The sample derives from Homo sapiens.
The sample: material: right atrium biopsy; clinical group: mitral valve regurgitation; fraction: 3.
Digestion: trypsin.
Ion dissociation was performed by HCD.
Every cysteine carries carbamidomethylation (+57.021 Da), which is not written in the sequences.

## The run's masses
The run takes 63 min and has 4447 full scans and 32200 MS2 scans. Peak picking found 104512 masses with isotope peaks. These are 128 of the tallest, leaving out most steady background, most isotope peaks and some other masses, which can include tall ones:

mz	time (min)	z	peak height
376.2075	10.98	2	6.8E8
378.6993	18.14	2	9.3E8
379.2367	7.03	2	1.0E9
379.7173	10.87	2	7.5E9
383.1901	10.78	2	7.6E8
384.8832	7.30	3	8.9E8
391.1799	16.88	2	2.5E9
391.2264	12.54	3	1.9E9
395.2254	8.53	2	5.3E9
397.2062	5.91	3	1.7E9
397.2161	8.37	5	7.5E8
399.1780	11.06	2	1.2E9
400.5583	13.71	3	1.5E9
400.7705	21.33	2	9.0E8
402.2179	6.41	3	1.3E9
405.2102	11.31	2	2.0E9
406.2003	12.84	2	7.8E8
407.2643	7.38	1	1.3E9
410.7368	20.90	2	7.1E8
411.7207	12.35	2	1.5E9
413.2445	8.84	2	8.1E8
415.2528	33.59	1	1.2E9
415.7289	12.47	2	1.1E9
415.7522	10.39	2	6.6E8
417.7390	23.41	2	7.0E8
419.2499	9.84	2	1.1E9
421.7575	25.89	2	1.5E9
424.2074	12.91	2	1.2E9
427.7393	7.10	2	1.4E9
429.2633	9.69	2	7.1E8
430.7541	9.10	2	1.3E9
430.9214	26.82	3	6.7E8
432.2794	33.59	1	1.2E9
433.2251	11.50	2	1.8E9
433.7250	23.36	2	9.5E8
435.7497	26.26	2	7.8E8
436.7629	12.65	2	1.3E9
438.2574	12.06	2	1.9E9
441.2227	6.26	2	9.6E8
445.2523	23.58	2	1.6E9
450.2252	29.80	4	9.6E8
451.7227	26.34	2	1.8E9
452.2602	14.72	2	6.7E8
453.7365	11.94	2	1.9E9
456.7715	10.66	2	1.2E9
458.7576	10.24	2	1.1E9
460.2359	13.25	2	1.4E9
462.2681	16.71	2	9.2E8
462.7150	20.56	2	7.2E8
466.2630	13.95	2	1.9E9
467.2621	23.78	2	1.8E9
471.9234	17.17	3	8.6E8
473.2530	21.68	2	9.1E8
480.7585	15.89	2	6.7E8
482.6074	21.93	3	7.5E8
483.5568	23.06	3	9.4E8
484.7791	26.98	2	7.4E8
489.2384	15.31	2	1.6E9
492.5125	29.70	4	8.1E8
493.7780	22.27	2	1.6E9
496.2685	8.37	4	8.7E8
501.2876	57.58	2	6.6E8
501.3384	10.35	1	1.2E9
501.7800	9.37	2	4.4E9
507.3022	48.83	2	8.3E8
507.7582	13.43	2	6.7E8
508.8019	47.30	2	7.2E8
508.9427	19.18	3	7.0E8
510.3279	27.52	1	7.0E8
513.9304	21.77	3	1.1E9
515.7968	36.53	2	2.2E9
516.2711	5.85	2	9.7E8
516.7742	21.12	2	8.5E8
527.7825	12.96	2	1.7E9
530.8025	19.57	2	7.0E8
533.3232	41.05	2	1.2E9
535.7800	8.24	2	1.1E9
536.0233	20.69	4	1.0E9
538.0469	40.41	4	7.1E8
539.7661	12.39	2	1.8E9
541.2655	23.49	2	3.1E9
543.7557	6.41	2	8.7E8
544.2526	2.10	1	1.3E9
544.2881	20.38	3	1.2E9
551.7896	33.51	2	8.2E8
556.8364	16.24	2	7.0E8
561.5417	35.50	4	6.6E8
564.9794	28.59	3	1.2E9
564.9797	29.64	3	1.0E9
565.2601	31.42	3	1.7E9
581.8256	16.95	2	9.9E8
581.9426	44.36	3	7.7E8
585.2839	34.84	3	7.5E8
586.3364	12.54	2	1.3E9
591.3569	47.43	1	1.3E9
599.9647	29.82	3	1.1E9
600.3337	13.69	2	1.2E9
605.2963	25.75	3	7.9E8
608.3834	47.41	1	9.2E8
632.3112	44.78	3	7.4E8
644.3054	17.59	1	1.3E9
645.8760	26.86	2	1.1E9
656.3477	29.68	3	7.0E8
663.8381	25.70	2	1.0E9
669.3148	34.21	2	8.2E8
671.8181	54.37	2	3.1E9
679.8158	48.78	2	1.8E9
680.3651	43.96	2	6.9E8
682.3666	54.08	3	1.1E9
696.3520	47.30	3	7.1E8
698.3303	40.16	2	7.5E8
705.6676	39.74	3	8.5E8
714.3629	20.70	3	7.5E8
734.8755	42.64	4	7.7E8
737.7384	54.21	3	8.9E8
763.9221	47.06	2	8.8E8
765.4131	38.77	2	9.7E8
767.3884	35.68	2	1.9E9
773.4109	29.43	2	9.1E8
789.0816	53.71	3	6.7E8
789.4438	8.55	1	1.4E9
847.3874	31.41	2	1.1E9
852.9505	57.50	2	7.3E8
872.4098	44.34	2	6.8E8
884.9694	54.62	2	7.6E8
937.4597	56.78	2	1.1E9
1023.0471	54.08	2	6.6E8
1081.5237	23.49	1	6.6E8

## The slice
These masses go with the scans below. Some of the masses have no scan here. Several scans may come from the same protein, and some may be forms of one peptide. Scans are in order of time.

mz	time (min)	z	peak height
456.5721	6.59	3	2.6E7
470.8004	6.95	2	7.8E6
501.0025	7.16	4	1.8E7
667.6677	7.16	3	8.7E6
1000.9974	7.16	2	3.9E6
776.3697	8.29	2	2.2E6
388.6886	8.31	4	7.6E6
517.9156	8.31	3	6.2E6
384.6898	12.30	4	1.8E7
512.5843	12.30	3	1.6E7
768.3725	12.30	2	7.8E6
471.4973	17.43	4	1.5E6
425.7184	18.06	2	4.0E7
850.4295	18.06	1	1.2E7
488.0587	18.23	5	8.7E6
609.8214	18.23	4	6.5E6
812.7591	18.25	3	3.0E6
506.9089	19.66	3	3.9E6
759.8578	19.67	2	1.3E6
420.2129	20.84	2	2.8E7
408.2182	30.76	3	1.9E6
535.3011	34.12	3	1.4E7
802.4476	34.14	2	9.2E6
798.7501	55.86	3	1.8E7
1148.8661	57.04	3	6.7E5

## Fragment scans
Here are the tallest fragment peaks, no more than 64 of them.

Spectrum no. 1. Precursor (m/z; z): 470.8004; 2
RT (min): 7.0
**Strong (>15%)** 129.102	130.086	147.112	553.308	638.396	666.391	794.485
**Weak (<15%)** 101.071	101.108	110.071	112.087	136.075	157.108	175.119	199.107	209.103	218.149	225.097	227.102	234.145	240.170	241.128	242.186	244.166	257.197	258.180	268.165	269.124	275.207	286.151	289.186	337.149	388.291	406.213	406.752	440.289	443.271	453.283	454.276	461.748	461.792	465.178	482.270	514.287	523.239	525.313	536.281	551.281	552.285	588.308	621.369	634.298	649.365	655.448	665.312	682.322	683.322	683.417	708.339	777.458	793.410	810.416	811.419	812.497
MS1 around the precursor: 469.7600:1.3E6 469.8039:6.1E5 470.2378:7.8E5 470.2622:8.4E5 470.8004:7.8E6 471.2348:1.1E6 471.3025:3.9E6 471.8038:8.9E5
Marked peaks:
y1 147.112
y2 275.207
y3 388.291
y6 655.448
b2 286.151
b4 482.270
b5 553.308
b6 666.391
b7 794.485
y1-H2O 129.102
y1-NH3 130.086
y2-NH3 258.180
b2-NH3 269.124
b5-NH3 536.281
b6-NH3 649.365
b7-NH3 777.458
a4 454.276
a5 525.313
a6 638.396
p-H2O(2+) 461.792
internal EP-CO 199.107
internal EP 227.102
internal IK 242.186
internal PVA 268.165
Imm-K 101.108
Imm-R-NH3 112.087
Proposed sequence: REPVAIKK
Match confidence: very strong
Probable second peptide in the scan: KKMFDAAK, charge 2, m/z 469.76; its peaks: y2 218.149, b2 257.197, y3 289.186, y5 551.281, y6 682.322, y7 810.416

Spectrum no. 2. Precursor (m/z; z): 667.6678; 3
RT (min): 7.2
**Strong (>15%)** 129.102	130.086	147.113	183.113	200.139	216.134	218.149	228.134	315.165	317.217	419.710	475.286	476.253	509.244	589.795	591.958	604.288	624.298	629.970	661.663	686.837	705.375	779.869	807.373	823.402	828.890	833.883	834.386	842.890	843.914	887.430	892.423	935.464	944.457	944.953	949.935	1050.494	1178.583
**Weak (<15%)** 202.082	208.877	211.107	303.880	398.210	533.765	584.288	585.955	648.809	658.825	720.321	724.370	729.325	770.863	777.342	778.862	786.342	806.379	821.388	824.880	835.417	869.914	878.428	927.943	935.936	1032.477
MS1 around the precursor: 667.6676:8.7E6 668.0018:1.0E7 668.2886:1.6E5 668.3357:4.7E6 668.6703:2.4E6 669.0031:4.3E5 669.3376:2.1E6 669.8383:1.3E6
Marked peaks:
y1 147.113
y2 218.149
y3 317.217
y5 475.286
y7 705.375
y9 935.464
y10 1050.494
y11 1178.583
y11(2+) 589.795
y13(2+) 686.837
y15(2+) 779.869
y16(2+) 843.914
y17(2+) 887.430
y17(3+) 591.958
y18(2+) 944.457
y18(3+) 629.970
b2 228.134
b3 315.165
b8 823.402
b9(2+) 476.253
b10(2+) 533.765
b11(2+) 584.288
b12(2+) 648.809
b15(2+) 807.373
b16(2+) 842.890
b17(2+) 892.423
b18(2+) 927.943
y1-H2O 129.102
y1-NH3 130.086
y10-H2O 1032.477
y15-H2O(2+) 770.863
y17-H2O(2+) 878.428
y18-NH3(2+) 935.936
b2-NH3 211.107
b8-NH3 806.379
b16-H2O(2+) 833.883
a2 200.139
p-H2O(3+) 661.663
internal NS 202.082
internal SK 216.134
b16-H2O(2+) isotope 834.386
y18(2+) isotope 944.953
Proposed sequence: INSKGEGHKDTETESAVAK
Match confidence: very strong

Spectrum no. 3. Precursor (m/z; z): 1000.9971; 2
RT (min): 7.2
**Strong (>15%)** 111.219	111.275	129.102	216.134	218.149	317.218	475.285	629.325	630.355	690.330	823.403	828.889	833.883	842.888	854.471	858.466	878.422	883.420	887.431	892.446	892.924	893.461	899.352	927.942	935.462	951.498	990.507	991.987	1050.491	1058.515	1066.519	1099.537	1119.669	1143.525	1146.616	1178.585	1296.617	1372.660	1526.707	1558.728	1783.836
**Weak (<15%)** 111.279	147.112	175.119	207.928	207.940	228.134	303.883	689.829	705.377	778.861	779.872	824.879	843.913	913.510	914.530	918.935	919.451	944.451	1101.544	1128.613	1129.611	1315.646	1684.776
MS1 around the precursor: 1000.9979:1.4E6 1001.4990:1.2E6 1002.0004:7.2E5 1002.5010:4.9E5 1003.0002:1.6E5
The same neutral mass as scan 2, in a different charge state and at about the same time. Shared peaks include that scan's y7, y9, y10, y11, y15(2+), y16(2+), y17(2+) and y18(2+).
Marked peaks:
y1 147.112
y2 218.149
y3 317.218
y5 475.285
y7 705.377
y9 935.462
y10 1050.491
y11 1178.585
y12 1315.646
y13 1372.660
y15 1558.728
y15(2+) 779.872
y16(2+) 843.913
y17(2+) 887.431
y18(2+) 944.451
b2 228.134
b6 629.325
b8 823.403
b9 951.498
b10 1066.519
b12 1296.617
b14 1526.707
b16 1684.776
b16(2+) 842.888
b17 1783.836
b18(2+) 927.942
y1-H2O 129.102
y17-H2O(2+) 878.422
b13-H2O(2+) 690.330
b16-H2O(2+) 833.883
b17-H2O(2+) 883.420
b18-H2O(2+) 918.935
p-H2O(2+) 991.987
internal SK 216.134
Proposed sequence: INSKGEGHKDTETESAVAK
Match confidence: very strong

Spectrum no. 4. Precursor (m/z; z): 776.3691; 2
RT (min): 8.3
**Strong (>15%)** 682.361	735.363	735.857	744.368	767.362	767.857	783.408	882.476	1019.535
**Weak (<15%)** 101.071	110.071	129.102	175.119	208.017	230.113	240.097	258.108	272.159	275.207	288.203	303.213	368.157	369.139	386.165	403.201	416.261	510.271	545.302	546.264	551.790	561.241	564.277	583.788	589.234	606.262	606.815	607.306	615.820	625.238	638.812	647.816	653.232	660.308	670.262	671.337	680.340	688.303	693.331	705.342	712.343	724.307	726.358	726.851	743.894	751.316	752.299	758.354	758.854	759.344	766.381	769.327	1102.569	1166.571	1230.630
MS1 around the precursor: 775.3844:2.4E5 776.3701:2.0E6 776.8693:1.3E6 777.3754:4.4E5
Marked peaks:
y1 175.119
y2 288.203
y3 416.261
y4 545.302
y5 682.361
y6 783.408
y7 882.476
y8 1019.535
y8(2+) 510.271
y9 1166.571
y9(2+) 583.788
y10(2+) 647.816
y11(2+) 712.343
b2 258.108
b3 386.165
b5 670.262
b6 769.327
y6-NH3 766.381
y9-CH4SO 1102.569
y9-CH4SO(2+) 551.790
y10-CH4SO 1230.630
y10-CH4SO(2+) 615.820
y10-H2O(2+) 638.812
y11-CH4SO(2+) 680.340
b2-H2O 240.097
b3-H2O 368.157
b3-NH3 369.139
b5-CH4SO 606.262
b5-NH3 653.232
b6-H2O 751.316
b6-NH3 752.299
a1 101.071
a2 230.113
p-CH4SO(2+) 744.368
p-H2O(2+) 767.362
p-NH3(2+) 767.857
Imm-H 110.071
Proposed sequence: QEQM(+15.99)HVTHEQIR
Match confidence: very strong

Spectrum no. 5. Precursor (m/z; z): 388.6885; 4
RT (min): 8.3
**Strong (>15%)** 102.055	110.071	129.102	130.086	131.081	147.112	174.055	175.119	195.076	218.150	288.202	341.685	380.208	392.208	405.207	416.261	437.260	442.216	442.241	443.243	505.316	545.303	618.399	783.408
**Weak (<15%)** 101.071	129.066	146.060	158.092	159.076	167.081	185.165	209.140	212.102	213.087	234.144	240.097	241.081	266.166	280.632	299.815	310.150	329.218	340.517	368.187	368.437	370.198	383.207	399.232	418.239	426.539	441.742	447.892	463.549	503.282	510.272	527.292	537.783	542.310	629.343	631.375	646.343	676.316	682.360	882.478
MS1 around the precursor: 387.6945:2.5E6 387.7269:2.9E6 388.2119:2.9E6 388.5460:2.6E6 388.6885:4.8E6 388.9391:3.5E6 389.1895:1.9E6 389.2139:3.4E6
The same neutral mass as scan 4, at another charge and at about the same time. The peaks in common include scan 4's y1, y2, y3, y4, y5, y6, y7 and y8(2+).
Marked peaks:
y1 175.119
y2 288.202
y3 416.261
y4 545.303
y5 682.360
y5(2+) 341.685
y6 783.408
y6(2+) 392.208
y7 882.478
y7(2+) 441.742
y8(2+) 510.272
y8(3+) 340.517
y1-NH3 158.092
y3-NH3 399.232
y4-H2O 527.292
y6-H2O(2+) 383.207
b2-H2O 240.097
b2-NH3 241.081
a1 101.071
Imm-E 102.055
Imm-H 110.071
Proposed sequence: QEQM(+15.99)HVTHEQIR
Match confidence: very strong

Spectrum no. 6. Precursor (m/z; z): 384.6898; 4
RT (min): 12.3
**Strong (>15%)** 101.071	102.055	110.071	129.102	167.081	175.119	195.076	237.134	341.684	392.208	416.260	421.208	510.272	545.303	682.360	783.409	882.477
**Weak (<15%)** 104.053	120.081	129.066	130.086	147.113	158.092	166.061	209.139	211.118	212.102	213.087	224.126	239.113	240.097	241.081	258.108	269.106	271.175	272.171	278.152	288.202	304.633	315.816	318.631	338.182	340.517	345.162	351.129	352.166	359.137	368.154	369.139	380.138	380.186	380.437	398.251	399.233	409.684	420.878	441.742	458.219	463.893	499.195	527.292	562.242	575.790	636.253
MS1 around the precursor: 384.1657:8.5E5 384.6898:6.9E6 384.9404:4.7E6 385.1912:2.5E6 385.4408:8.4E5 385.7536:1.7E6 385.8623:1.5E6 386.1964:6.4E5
Compared with scan 4, the neutral mass is about 15.99 Da lighter. The peaks in common include that scan's y1, y2, y3, y4, y5, y6, y7 and y8(2+). Moved by the same mass, divided by the ion's charge: that scan's y9(2+) to 575.790.
Marked peaks:
y1 175.119
y2 288.202
y3 416.260
y4 545.303
y5 682.360
y5(2+) 341.684
y6 783.409
y6(2+) 392.208
y7 882.477
y7(2+) 441.742
y8(2+) 510.272
y8(3+) 340.517
y9(2+) 575.790
b2 258.108
y1-NH3 158.092
y2-NH3 271.175
y3-H2O 398.251
y3-NH3 399.233
y4-H2O 527.292
b2-H2O 240.097
b2-NH3 241.081
b3-H2O 368.154
b3-NH3 369.139
b4-H2O 499.195
b5-H2O 636.253
b5-H2O(2+) 318.631
a1 101.071
p-H2O(4+) 380.186
p-NH3(4+) 380.437
internal HV-CO 209.139
internal TH-CO 211.118
internal HV 237.134
internal TH 239.113
internal MH 269.106
internal HVT 338.182
Imm-E 102.055
Imm-M 104.053
Imm-H 110.071
Proposed sequence: QEQMHVTHEQIR
Match confidence: very strong

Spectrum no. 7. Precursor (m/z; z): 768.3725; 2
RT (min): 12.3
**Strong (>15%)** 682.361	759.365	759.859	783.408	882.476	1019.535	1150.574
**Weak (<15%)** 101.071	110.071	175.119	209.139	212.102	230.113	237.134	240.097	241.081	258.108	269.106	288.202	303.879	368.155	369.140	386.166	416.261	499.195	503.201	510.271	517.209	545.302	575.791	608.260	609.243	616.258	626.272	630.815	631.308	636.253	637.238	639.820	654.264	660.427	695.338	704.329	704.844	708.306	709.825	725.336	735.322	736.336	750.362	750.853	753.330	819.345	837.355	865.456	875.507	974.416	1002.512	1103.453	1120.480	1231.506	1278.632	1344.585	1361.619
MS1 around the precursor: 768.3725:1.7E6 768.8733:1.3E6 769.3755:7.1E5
The same neutral mass as scan 6, at another charge and at about the same time. The peaks in common include scan 6's y2, y3, y4, y5, y6, y7, y8(2+) and y9(2+).
Marked peaks:
y1 175.119
y2 288.202
y3 416.261
y4 545.302
y5 682.361
y6 783.408
y7 882.476
y8 1019.535
y8(2+) 510.271
y9 1150.574
y9(2+) 575.791
y10 1278.632
y10(2+) 639.820
b2 258.108
b3 386.166
b4 517.209
b5 654.264
b6 753.330
b9 1120.480
b11 1361.619
y7-NH3 865.456
y8-NH3 1002.512
y10-H2O(2+) 630.815
y10-NH3(2+) 631.308
y11-H2O(2+) 695.338
b2-H2O 240.097
b2-NH3 241.081
b3-H2O 368.155
b3-NH3 369.140
b4-H2O 499.195
b5-H2O 636.253
b5-NH3 637.238
b6-H2O 735.322
b7-NH3 837.355
b8-NH3 974.416
b9-NH3 1103.453
b10-NH3 1231.506
b10-NH3(2+) 616.258
b11-NH3 1344.585
a1 101.071
a2 230.113
a5 626.272
a6 725.336
p-H2O(2+) 759.365
p-NH3(2+) 759.859
internal HV-CO 209.139
internal HV 237.134
internal MH 269.106
Imm-H 110.071
Proposed sequence: QEQMHVTHEQIR
Match confidence: very strong

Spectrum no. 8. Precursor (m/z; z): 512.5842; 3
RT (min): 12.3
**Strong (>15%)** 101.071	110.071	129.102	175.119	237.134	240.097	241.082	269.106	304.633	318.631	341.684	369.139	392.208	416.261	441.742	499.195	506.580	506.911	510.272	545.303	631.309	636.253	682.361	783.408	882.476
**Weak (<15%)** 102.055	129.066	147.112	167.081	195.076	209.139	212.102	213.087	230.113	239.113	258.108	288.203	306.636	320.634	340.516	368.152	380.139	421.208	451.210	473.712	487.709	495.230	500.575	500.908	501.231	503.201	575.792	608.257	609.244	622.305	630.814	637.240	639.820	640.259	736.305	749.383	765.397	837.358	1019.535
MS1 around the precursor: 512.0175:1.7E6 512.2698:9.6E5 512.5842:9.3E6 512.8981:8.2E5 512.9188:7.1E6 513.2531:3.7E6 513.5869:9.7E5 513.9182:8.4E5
Same neutral mass as scan 7, at another charge and at about the same time. Recurring here: that scan's y4, y5, y6, y7, y8, y8(2+), y9(2+) and y10(2+).
Marked peaks:
y1 175.119
y2 288.203
y3 416.261
y4 545.303
y5 682.361
y5(2+) 341.684
y6 783.408
y6(2+) 392.208
y7 882.476
y7(2+) 441.742
y8 1019.535
y8(2+) 510.272
y9(2+) 575.792
y10(2+) 639.820
b2 258.108
y6-H2O 765.397
y10-H2O(2+) 630.814
y10-NH3(2+) 631.309
b2-H2O 240.097
b2-NH3 241.082
b3-H2O 368.152
b3-NH3 369.139
b4-H2O 499.195
b5-H2O 636.253
b5-NH3 637.240
b5-H2O(2+) 318.631
b6-NH3 736.305
b7-NH3 837.358
b8-NH3(2+) 487.709
a1 101.071
a2 230.113
p-H2O(3+) 506.580
p-NH3(3+) 506.911
internal HV-CO 209.139
internal HV 237.134
internal TH 239.113
internal MH 269.106
Imm-E 102.055
Imm-H 110.071
Proposed sequence: QEQMHVTHEQIR
Match confidence: very strong

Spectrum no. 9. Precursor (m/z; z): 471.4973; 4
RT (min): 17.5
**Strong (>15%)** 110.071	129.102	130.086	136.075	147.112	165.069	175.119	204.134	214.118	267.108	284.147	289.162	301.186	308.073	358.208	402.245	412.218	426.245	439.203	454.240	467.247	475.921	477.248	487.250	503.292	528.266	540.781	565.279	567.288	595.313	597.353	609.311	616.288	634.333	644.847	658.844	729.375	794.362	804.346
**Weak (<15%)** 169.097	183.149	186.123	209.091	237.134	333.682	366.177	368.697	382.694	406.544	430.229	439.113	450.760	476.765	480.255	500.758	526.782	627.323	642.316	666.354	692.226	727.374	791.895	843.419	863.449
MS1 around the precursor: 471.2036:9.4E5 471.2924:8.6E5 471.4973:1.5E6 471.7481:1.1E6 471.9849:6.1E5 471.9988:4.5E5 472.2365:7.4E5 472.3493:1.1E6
Marked peaks:
y1 147.112
y2 204.134
y3 301.186
y4 430.229
y5 567.288
y5(2+) 284.147
y6 666.354
y6(2+) 333.682
y12(3+) 477.248
b4 454.240
b8(2+) 467.247
b9(2+) 540.781
b10(2+) 609.311
b10(3+) 406.544
b11(2+) 658.844
b12(2+) 727.374
b13(2+) 791.895
b13(3+) 528.266
y1-H2O 129.102
y1-NH3 130.086
y2-H2O 186.123
y4-H2O 412.218
a4 426.245
internal AP 169.097
internal HV 237.134
internal HE 267.108
internal VHE 366.177
internal PEPR 480.255
internal PRPEF 627.323
Imm-H 110.071
Proposed sequence: RAPEPRPEFHVHEPGK
Match confidence: very strong

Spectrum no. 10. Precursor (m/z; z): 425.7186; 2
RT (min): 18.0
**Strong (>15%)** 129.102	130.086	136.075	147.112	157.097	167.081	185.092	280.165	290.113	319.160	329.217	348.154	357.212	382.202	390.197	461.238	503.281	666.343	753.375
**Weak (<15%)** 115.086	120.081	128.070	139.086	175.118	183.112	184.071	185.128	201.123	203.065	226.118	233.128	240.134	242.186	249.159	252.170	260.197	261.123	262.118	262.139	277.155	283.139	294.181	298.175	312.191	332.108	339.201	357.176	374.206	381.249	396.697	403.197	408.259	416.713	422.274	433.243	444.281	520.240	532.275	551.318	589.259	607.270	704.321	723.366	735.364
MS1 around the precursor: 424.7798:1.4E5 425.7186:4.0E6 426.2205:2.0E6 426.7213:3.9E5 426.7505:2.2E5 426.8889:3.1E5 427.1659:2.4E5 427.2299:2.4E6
Marked peaks:
y1 147.112
y2 294.181
y3 422.274
y4 551.318
y5 666.343
y6 753.375
b2 185.092
b6 704.321
y1-H2O 129.102
y1-NH3 130.086
y2-NH3 277.155
y6-H2O 735.364
b2-H2O 167.081
a2 157.097
p-H2O(2+) 416.713
internal SDE 332.108
internal DEKF 520.240
Imm-F 120.081
Proposed sequence: PSDEKFK
Match confidence: strong
Probable second peptide in the scan: PSLYAGDK, charge 2, m/z 425.72; its peaks: y2 262.139, b3 298.175, y3 319.160, y4 390.197, b4 461.238, b5 532.275

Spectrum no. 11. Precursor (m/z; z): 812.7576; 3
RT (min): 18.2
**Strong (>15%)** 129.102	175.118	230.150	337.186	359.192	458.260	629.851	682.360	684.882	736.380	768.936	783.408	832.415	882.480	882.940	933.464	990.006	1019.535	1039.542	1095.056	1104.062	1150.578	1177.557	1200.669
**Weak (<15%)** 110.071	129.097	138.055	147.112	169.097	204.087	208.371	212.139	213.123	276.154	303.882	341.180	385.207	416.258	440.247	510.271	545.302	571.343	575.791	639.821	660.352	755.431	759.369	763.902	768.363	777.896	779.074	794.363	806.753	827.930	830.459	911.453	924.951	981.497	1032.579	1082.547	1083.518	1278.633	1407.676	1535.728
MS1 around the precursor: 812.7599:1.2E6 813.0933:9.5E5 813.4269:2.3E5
Against scan 8, the neutral mass is about 900.52 Da heavier. Recurring here: scan 8's y4, y5, y6, y7, y8, y8(2+), y9(2+) and y10(2+).
Marked peaks:
y1 175.118
y3 416.258
y4 545.302
y5 682.360
y6 783.408
y7 882.480
y8 1019.535
y8(2+) 510.271
y9 1150.578
y9(2+) 575.791
y10 1278.633
y10(2+) 639.821
y11 1407.676
y12 1535.728
y12(2+) 768.363
y13(2+) 832.415
y14(2+) 882.940
y15(2+) 933.464
y16(2+) 990.006
y17(2+) 1039.542
y18(2+) 1104.062
y18(3+) 736.380
y19(3+) 779.074
b2 230.150
b3 359.192
b4 458.260
b5 571.343
b13(2+) 777.896
y12-H2O(2+) 759.369
y15-NH3(2+) 924.951
y16-NH3(2+) 981.497
y18-H2O(2+) 1095.056
b2-H2O 212.139
b2-NH3 213.123
b3-H2O 341.180
b4-H2O 440.247
b7-H2O 755.431
p-H2O(3+) 806.753
Imm-H 110.071
Proposed sequence: TKEVITTKQEQMHVTHEQIR
Match confidence: very strong

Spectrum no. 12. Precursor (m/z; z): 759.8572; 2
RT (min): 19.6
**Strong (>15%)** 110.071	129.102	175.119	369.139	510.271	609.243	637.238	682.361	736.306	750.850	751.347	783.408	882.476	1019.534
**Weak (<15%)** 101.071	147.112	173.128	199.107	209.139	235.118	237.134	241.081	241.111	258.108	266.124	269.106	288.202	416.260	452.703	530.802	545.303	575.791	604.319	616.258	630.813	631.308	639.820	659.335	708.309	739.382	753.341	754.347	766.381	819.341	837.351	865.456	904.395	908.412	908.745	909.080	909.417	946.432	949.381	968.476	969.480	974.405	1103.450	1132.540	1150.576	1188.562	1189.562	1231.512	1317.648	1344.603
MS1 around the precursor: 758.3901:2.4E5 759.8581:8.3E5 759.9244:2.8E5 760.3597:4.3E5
Relative to scan 6, this peptide measures about 17.03 Da lighter. Recurring here: that scan's y2, y3, y4, y5, y6, y7, y8(2+) and y9(2+). Moved by the same mass: scan 6's b2 to 241.081.
Marked peaks:
y1 175.119
y2 288.202
y3 416.260
y4 545.303
y5 682.361
y6 783.408
y7 882.476
y8 1019.534
y8(2+) 510.271
y9 1150.576
y9(2+) 575.791
y10(2+) 639.820
b2 241.081
b3 369.139
b5 637.238
b6 736.306
b7 837.351
b8 974.405
b9 1103.450
b10 1231.512
b10(2+) 616.258
b11 1344.603
y6-NH3 766.381
y7-NH3 865.456
y10-H2O(2+) 630.813
y10-NH3(2+) 631.308
b7-H2O 819.341
a5 609.243
a6 708.309
p-H2O(2+) 750.850
p-NH3(2+) 751.347
internal HV-CO 209.139
internal HV 237.134
internal MH-CO 241.111
internal EQ 258.108
internal MH 269.106
Imm-Q 101.071
Imm-H 110.071
Proposed sequence: (-17.03)-QEQMHVTHEQIR
Match confidence: very strong

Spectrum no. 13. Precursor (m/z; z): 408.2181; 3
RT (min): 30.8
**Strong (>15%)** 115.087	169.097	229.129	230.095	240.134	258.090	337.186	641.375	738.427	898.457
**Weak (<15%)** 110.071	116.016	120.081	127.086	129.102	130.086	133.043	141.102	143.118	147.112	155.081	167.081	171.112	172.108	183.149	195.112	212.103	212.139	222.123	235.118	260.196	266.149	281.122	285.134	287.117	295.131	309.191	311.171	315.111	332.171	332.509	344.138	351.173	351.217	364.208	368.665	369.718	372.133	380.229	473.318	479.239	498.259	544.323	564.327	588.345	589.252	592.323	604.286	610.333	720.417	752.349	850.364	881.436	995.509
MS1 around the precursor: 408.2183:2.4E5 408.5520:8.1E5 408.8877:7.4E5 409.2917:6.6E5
Marked peaks:
y1 147.112
y2 260.196
y4 544.323
y5 641.375
y6 738.427
y6(2+) 369.718
y7 898.457
y8 995.509
y8(2+) 498.259
y8(3+) 332.509
b2 171.112
y1-H2O 129.102
y1-NH3 130.086
y7-NH3 881.436
a2 143.118
internal GGP 212.103
internal GPC 315.111
internal PPH 332.171
internal GGPC 372.133
internal PPHF 479.239
internal PCPPH 589.252
internal PPHFL 592.323
Imm-H 110.071
Imm-F 120.081
Imm-C(cam) 133.043
Proposed sequence: LGGPCPPHFLK
Match confidence: very strong

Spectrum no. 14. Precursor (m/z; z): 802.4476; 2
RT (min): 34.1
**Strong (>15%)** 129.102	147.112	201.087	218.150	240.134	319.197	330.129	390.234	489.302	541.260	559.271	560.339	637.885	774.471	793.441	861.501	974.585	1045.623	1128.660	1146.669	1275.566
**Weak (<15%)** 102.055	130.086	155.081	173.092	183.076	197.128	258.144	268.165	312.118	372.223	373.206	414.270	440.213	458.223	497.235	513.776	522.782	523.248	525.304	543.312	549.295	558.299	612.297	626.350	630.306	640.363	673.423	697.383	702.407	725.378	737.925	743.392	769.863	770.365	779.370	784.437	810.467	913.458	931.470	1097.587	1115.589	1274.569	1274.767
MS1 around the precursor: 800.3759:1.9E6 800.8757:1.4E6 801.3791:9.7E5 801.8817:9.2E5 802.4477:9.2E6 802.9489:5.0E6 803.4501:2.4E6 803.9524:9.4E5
Marked peaks:
y1 147.112
y2 218.150
y3 319.197
y4 390.234
y5 489.302
y6 560.339
y7 673.423
y8 774.471
y9 861.501
y10 974.585
y11 1045.623
y12 1146.669
y13 1274.767
y13(2+) 637.885
y14(2+) 702.407
y15(2+) 737.925
b2 201.087
b3 330.129
b4 458.223
b5 559.271
b6 630.306
b7 743.392
b9 931.470
b10(2+) 522.782
b11 1115.589
b11(2+) 558.299
y1-H2O 129.102
y1-NH3 130.086
y4-H2O 372.223
y4-NH3 373.206
y6-NH3 543.312
y12-H2O 1128.660
b2-H2O 183.076
b3-H2O 312.118
b4-H2O 440.213
b5-H2O 541.260
b6-H2O 612.297
b7-H2O 725.378
b9-H2O 913.458
b10-H2O(2+) 513.776
b11-H2O 1097.587
b11-H2O(2+) 549.295
a1 102.055
a2 173.092
p-H2O(2+) 793.441
internal EK-H2O 240.134
internal EK 258.144
internal KTAL 414.270
Proposed sequence: EAEKTALSTIAVATAK
Match confidence: very strong

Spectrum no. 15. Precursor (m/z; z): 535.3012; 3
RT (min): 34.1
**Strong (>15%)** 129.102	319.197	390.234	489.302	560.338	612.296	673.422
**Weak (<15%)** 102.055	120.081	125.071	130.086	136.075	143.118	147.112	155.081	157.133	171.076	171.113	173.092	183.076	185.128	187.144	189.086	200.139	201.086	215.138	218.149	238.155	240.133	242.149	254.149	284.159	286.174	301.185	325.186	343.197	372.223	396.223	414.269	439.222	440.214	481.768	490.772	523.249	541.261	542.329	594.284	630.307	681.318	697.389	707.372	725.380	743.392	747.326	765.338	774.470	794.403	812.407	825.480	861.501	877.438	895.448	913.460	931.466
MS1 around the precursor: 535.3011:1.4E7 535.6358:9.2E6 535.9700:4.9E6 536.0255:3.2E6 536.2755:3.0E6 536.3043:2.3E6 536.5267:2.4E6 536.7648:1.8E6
The same neutral mass as scan 14, in a different charge state and at about the same time. The peaks in common include that scan's y2, y3, y4, y5, y6, y7, y8 and y9.
Marked peaks:
y1 147.112
y2 218.149
y3 319.197
y4 390.234
y5 489.302
y6 560.338
y7 673.422
y8 774.470
y9 861.501
b2 201.086
b6 630.307
b7 743.392
b9 931.466
y1-H2O 129.102
y1-NH3 130.086
y2-H2O 200.139
y3-H2O 301.185
y4-H2O 372.223
y6-H2O 542.329
b2-H2O 183.076
b4-H2O 440.214
b5-H2O 541.261
b6-H2O 612.296
b7-H2O 725.380
b8-H2O 812.407
b9-H2O 913.460
a1 102.055
a2 173.092
internal AV-CO 143.118
internal AL-CO 157.133
internal ST-H2O 171.076
internal AV 171.113
internal AL 185.128
internal TI-CO 187.144
internal ST 189.086
internal TI 215.138
internal AVA 242.149
internal TAL 286.174
internal AVAT 343.197
internal KTAL 414.269
Proposed sequence: EAEKTALSTIAVATAK
Match confidence: very strong

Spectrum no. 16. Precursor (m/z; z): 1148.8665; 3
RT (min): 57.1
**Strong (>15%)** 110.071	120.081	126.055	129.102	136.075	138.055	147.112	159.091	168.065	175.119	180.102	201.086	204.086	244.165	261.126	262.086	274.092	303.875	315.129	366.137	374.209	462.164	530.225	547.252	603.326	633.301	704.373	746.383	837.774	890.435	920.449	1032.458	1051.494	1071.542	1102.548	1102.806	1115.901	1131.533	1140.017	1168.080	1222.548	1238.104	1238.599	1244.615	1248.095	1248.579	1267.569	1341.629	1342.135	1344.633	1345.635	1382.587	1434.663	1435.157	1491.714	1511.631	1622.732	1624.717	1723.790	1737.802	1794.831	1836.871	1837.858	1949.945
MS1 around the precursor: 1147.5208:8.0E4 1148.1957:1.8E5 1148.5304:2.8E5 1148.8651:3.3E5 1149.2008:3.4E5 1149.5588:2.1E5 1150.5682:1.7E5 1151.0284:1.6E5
Marked peaks:
y1 147.112
y5 603.326
y6 704.373
y8 920.449
y9 1051.494
y11 1267.569
y12 1382.587
y13 1511.631
y14 1624.717
y15 1737.802
y16 1836.871
y17 1949.945
y24(2+) 1341.629
y26(2+) 1434.663
b2 201.086
b3 315.129
b4 462.164
y1-H2O 129.102
y22-H2O(2+) 1238.599
y24(2+) isotope 1342.135
y26(2+) isotope 1435.157
Proposed sequence: AENM(+15.99)LGESTCAAELLVLLEDTDMTDTPCKAK picked at isotope +2
Match confidence: very strong

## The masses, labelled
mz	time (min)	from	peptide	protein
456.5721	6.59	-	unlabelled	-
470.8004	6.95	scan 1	REPVAIKK	TTN
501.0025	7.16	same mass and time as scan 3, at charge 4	INSKGEGHKDTETESAVAK	TTN
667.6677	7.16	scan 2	INSKGEGHKDTETESAVAK	TTN
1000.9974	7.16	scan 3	INSKGEGHKDTETESAVAK	TTN
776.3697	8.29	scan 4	QEQM(+15.99)HVTHEQIR	TTN
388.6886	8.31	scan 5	QEQM(+15.99)HVTHEQIR	TTN
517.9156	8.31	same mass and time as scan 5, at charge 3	QEQM(+15.99)HVTHEQIR	TTN
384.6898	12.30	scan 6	QEQMHVTHEQIR	TTN
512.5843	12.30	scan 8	QEQMHVTHEQIR	TTN
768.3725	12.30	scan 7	QEQMHVTHEQIR	TTN
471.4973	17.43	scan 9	RAPEPRPEFHVHEPGK	TTN
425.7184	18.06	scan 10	PSDEKFK	TTN
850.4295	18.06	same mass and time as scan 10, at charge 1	PSDEKFK	TTN
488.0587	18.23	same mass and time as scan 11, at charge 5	TKEVITTKQEQMHVTHEQIR	TTN
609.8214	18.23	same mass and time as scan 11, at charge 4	TKEVITTKQEQMHVTHEQIR	TTN
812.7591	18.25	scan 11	TKEVITTKQEQMHVTHEQIR	TTN
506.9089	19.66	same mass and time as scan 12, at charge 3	(-17.03)-QEQMHVTHEQIR	TTN
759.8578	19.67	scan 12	(-17.03)-QEQMHVTHEQIR	TTN
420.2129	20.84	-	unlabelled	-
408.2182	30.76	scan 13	LGGPCPPHFLK	TTN
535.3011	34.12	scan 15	EAEKTALSTIAVATAK	TTN
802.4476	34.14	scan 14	EAEKTALSTIAVATAK	TTN
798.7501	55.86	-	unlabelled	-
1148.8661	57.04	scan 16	AENM(+15.99)LGESTCAAELLVLLEDTDMTDTPCKAK picked at isotope +2	TTN

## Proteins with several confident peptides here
- Scans 1, 2, 3, 4, 5, 6, 7, 8, 9, 10, 11, 12, 13, 14, 15 and 16: 9 peptides of Titin (TTN, Q8WZ42). These scans cover residues 495-514, 650-665, 1941-1956, 3592-3610, 3615-3625, 3696-3726, 4044-4051 and 4328-4334 of its 34350 residues.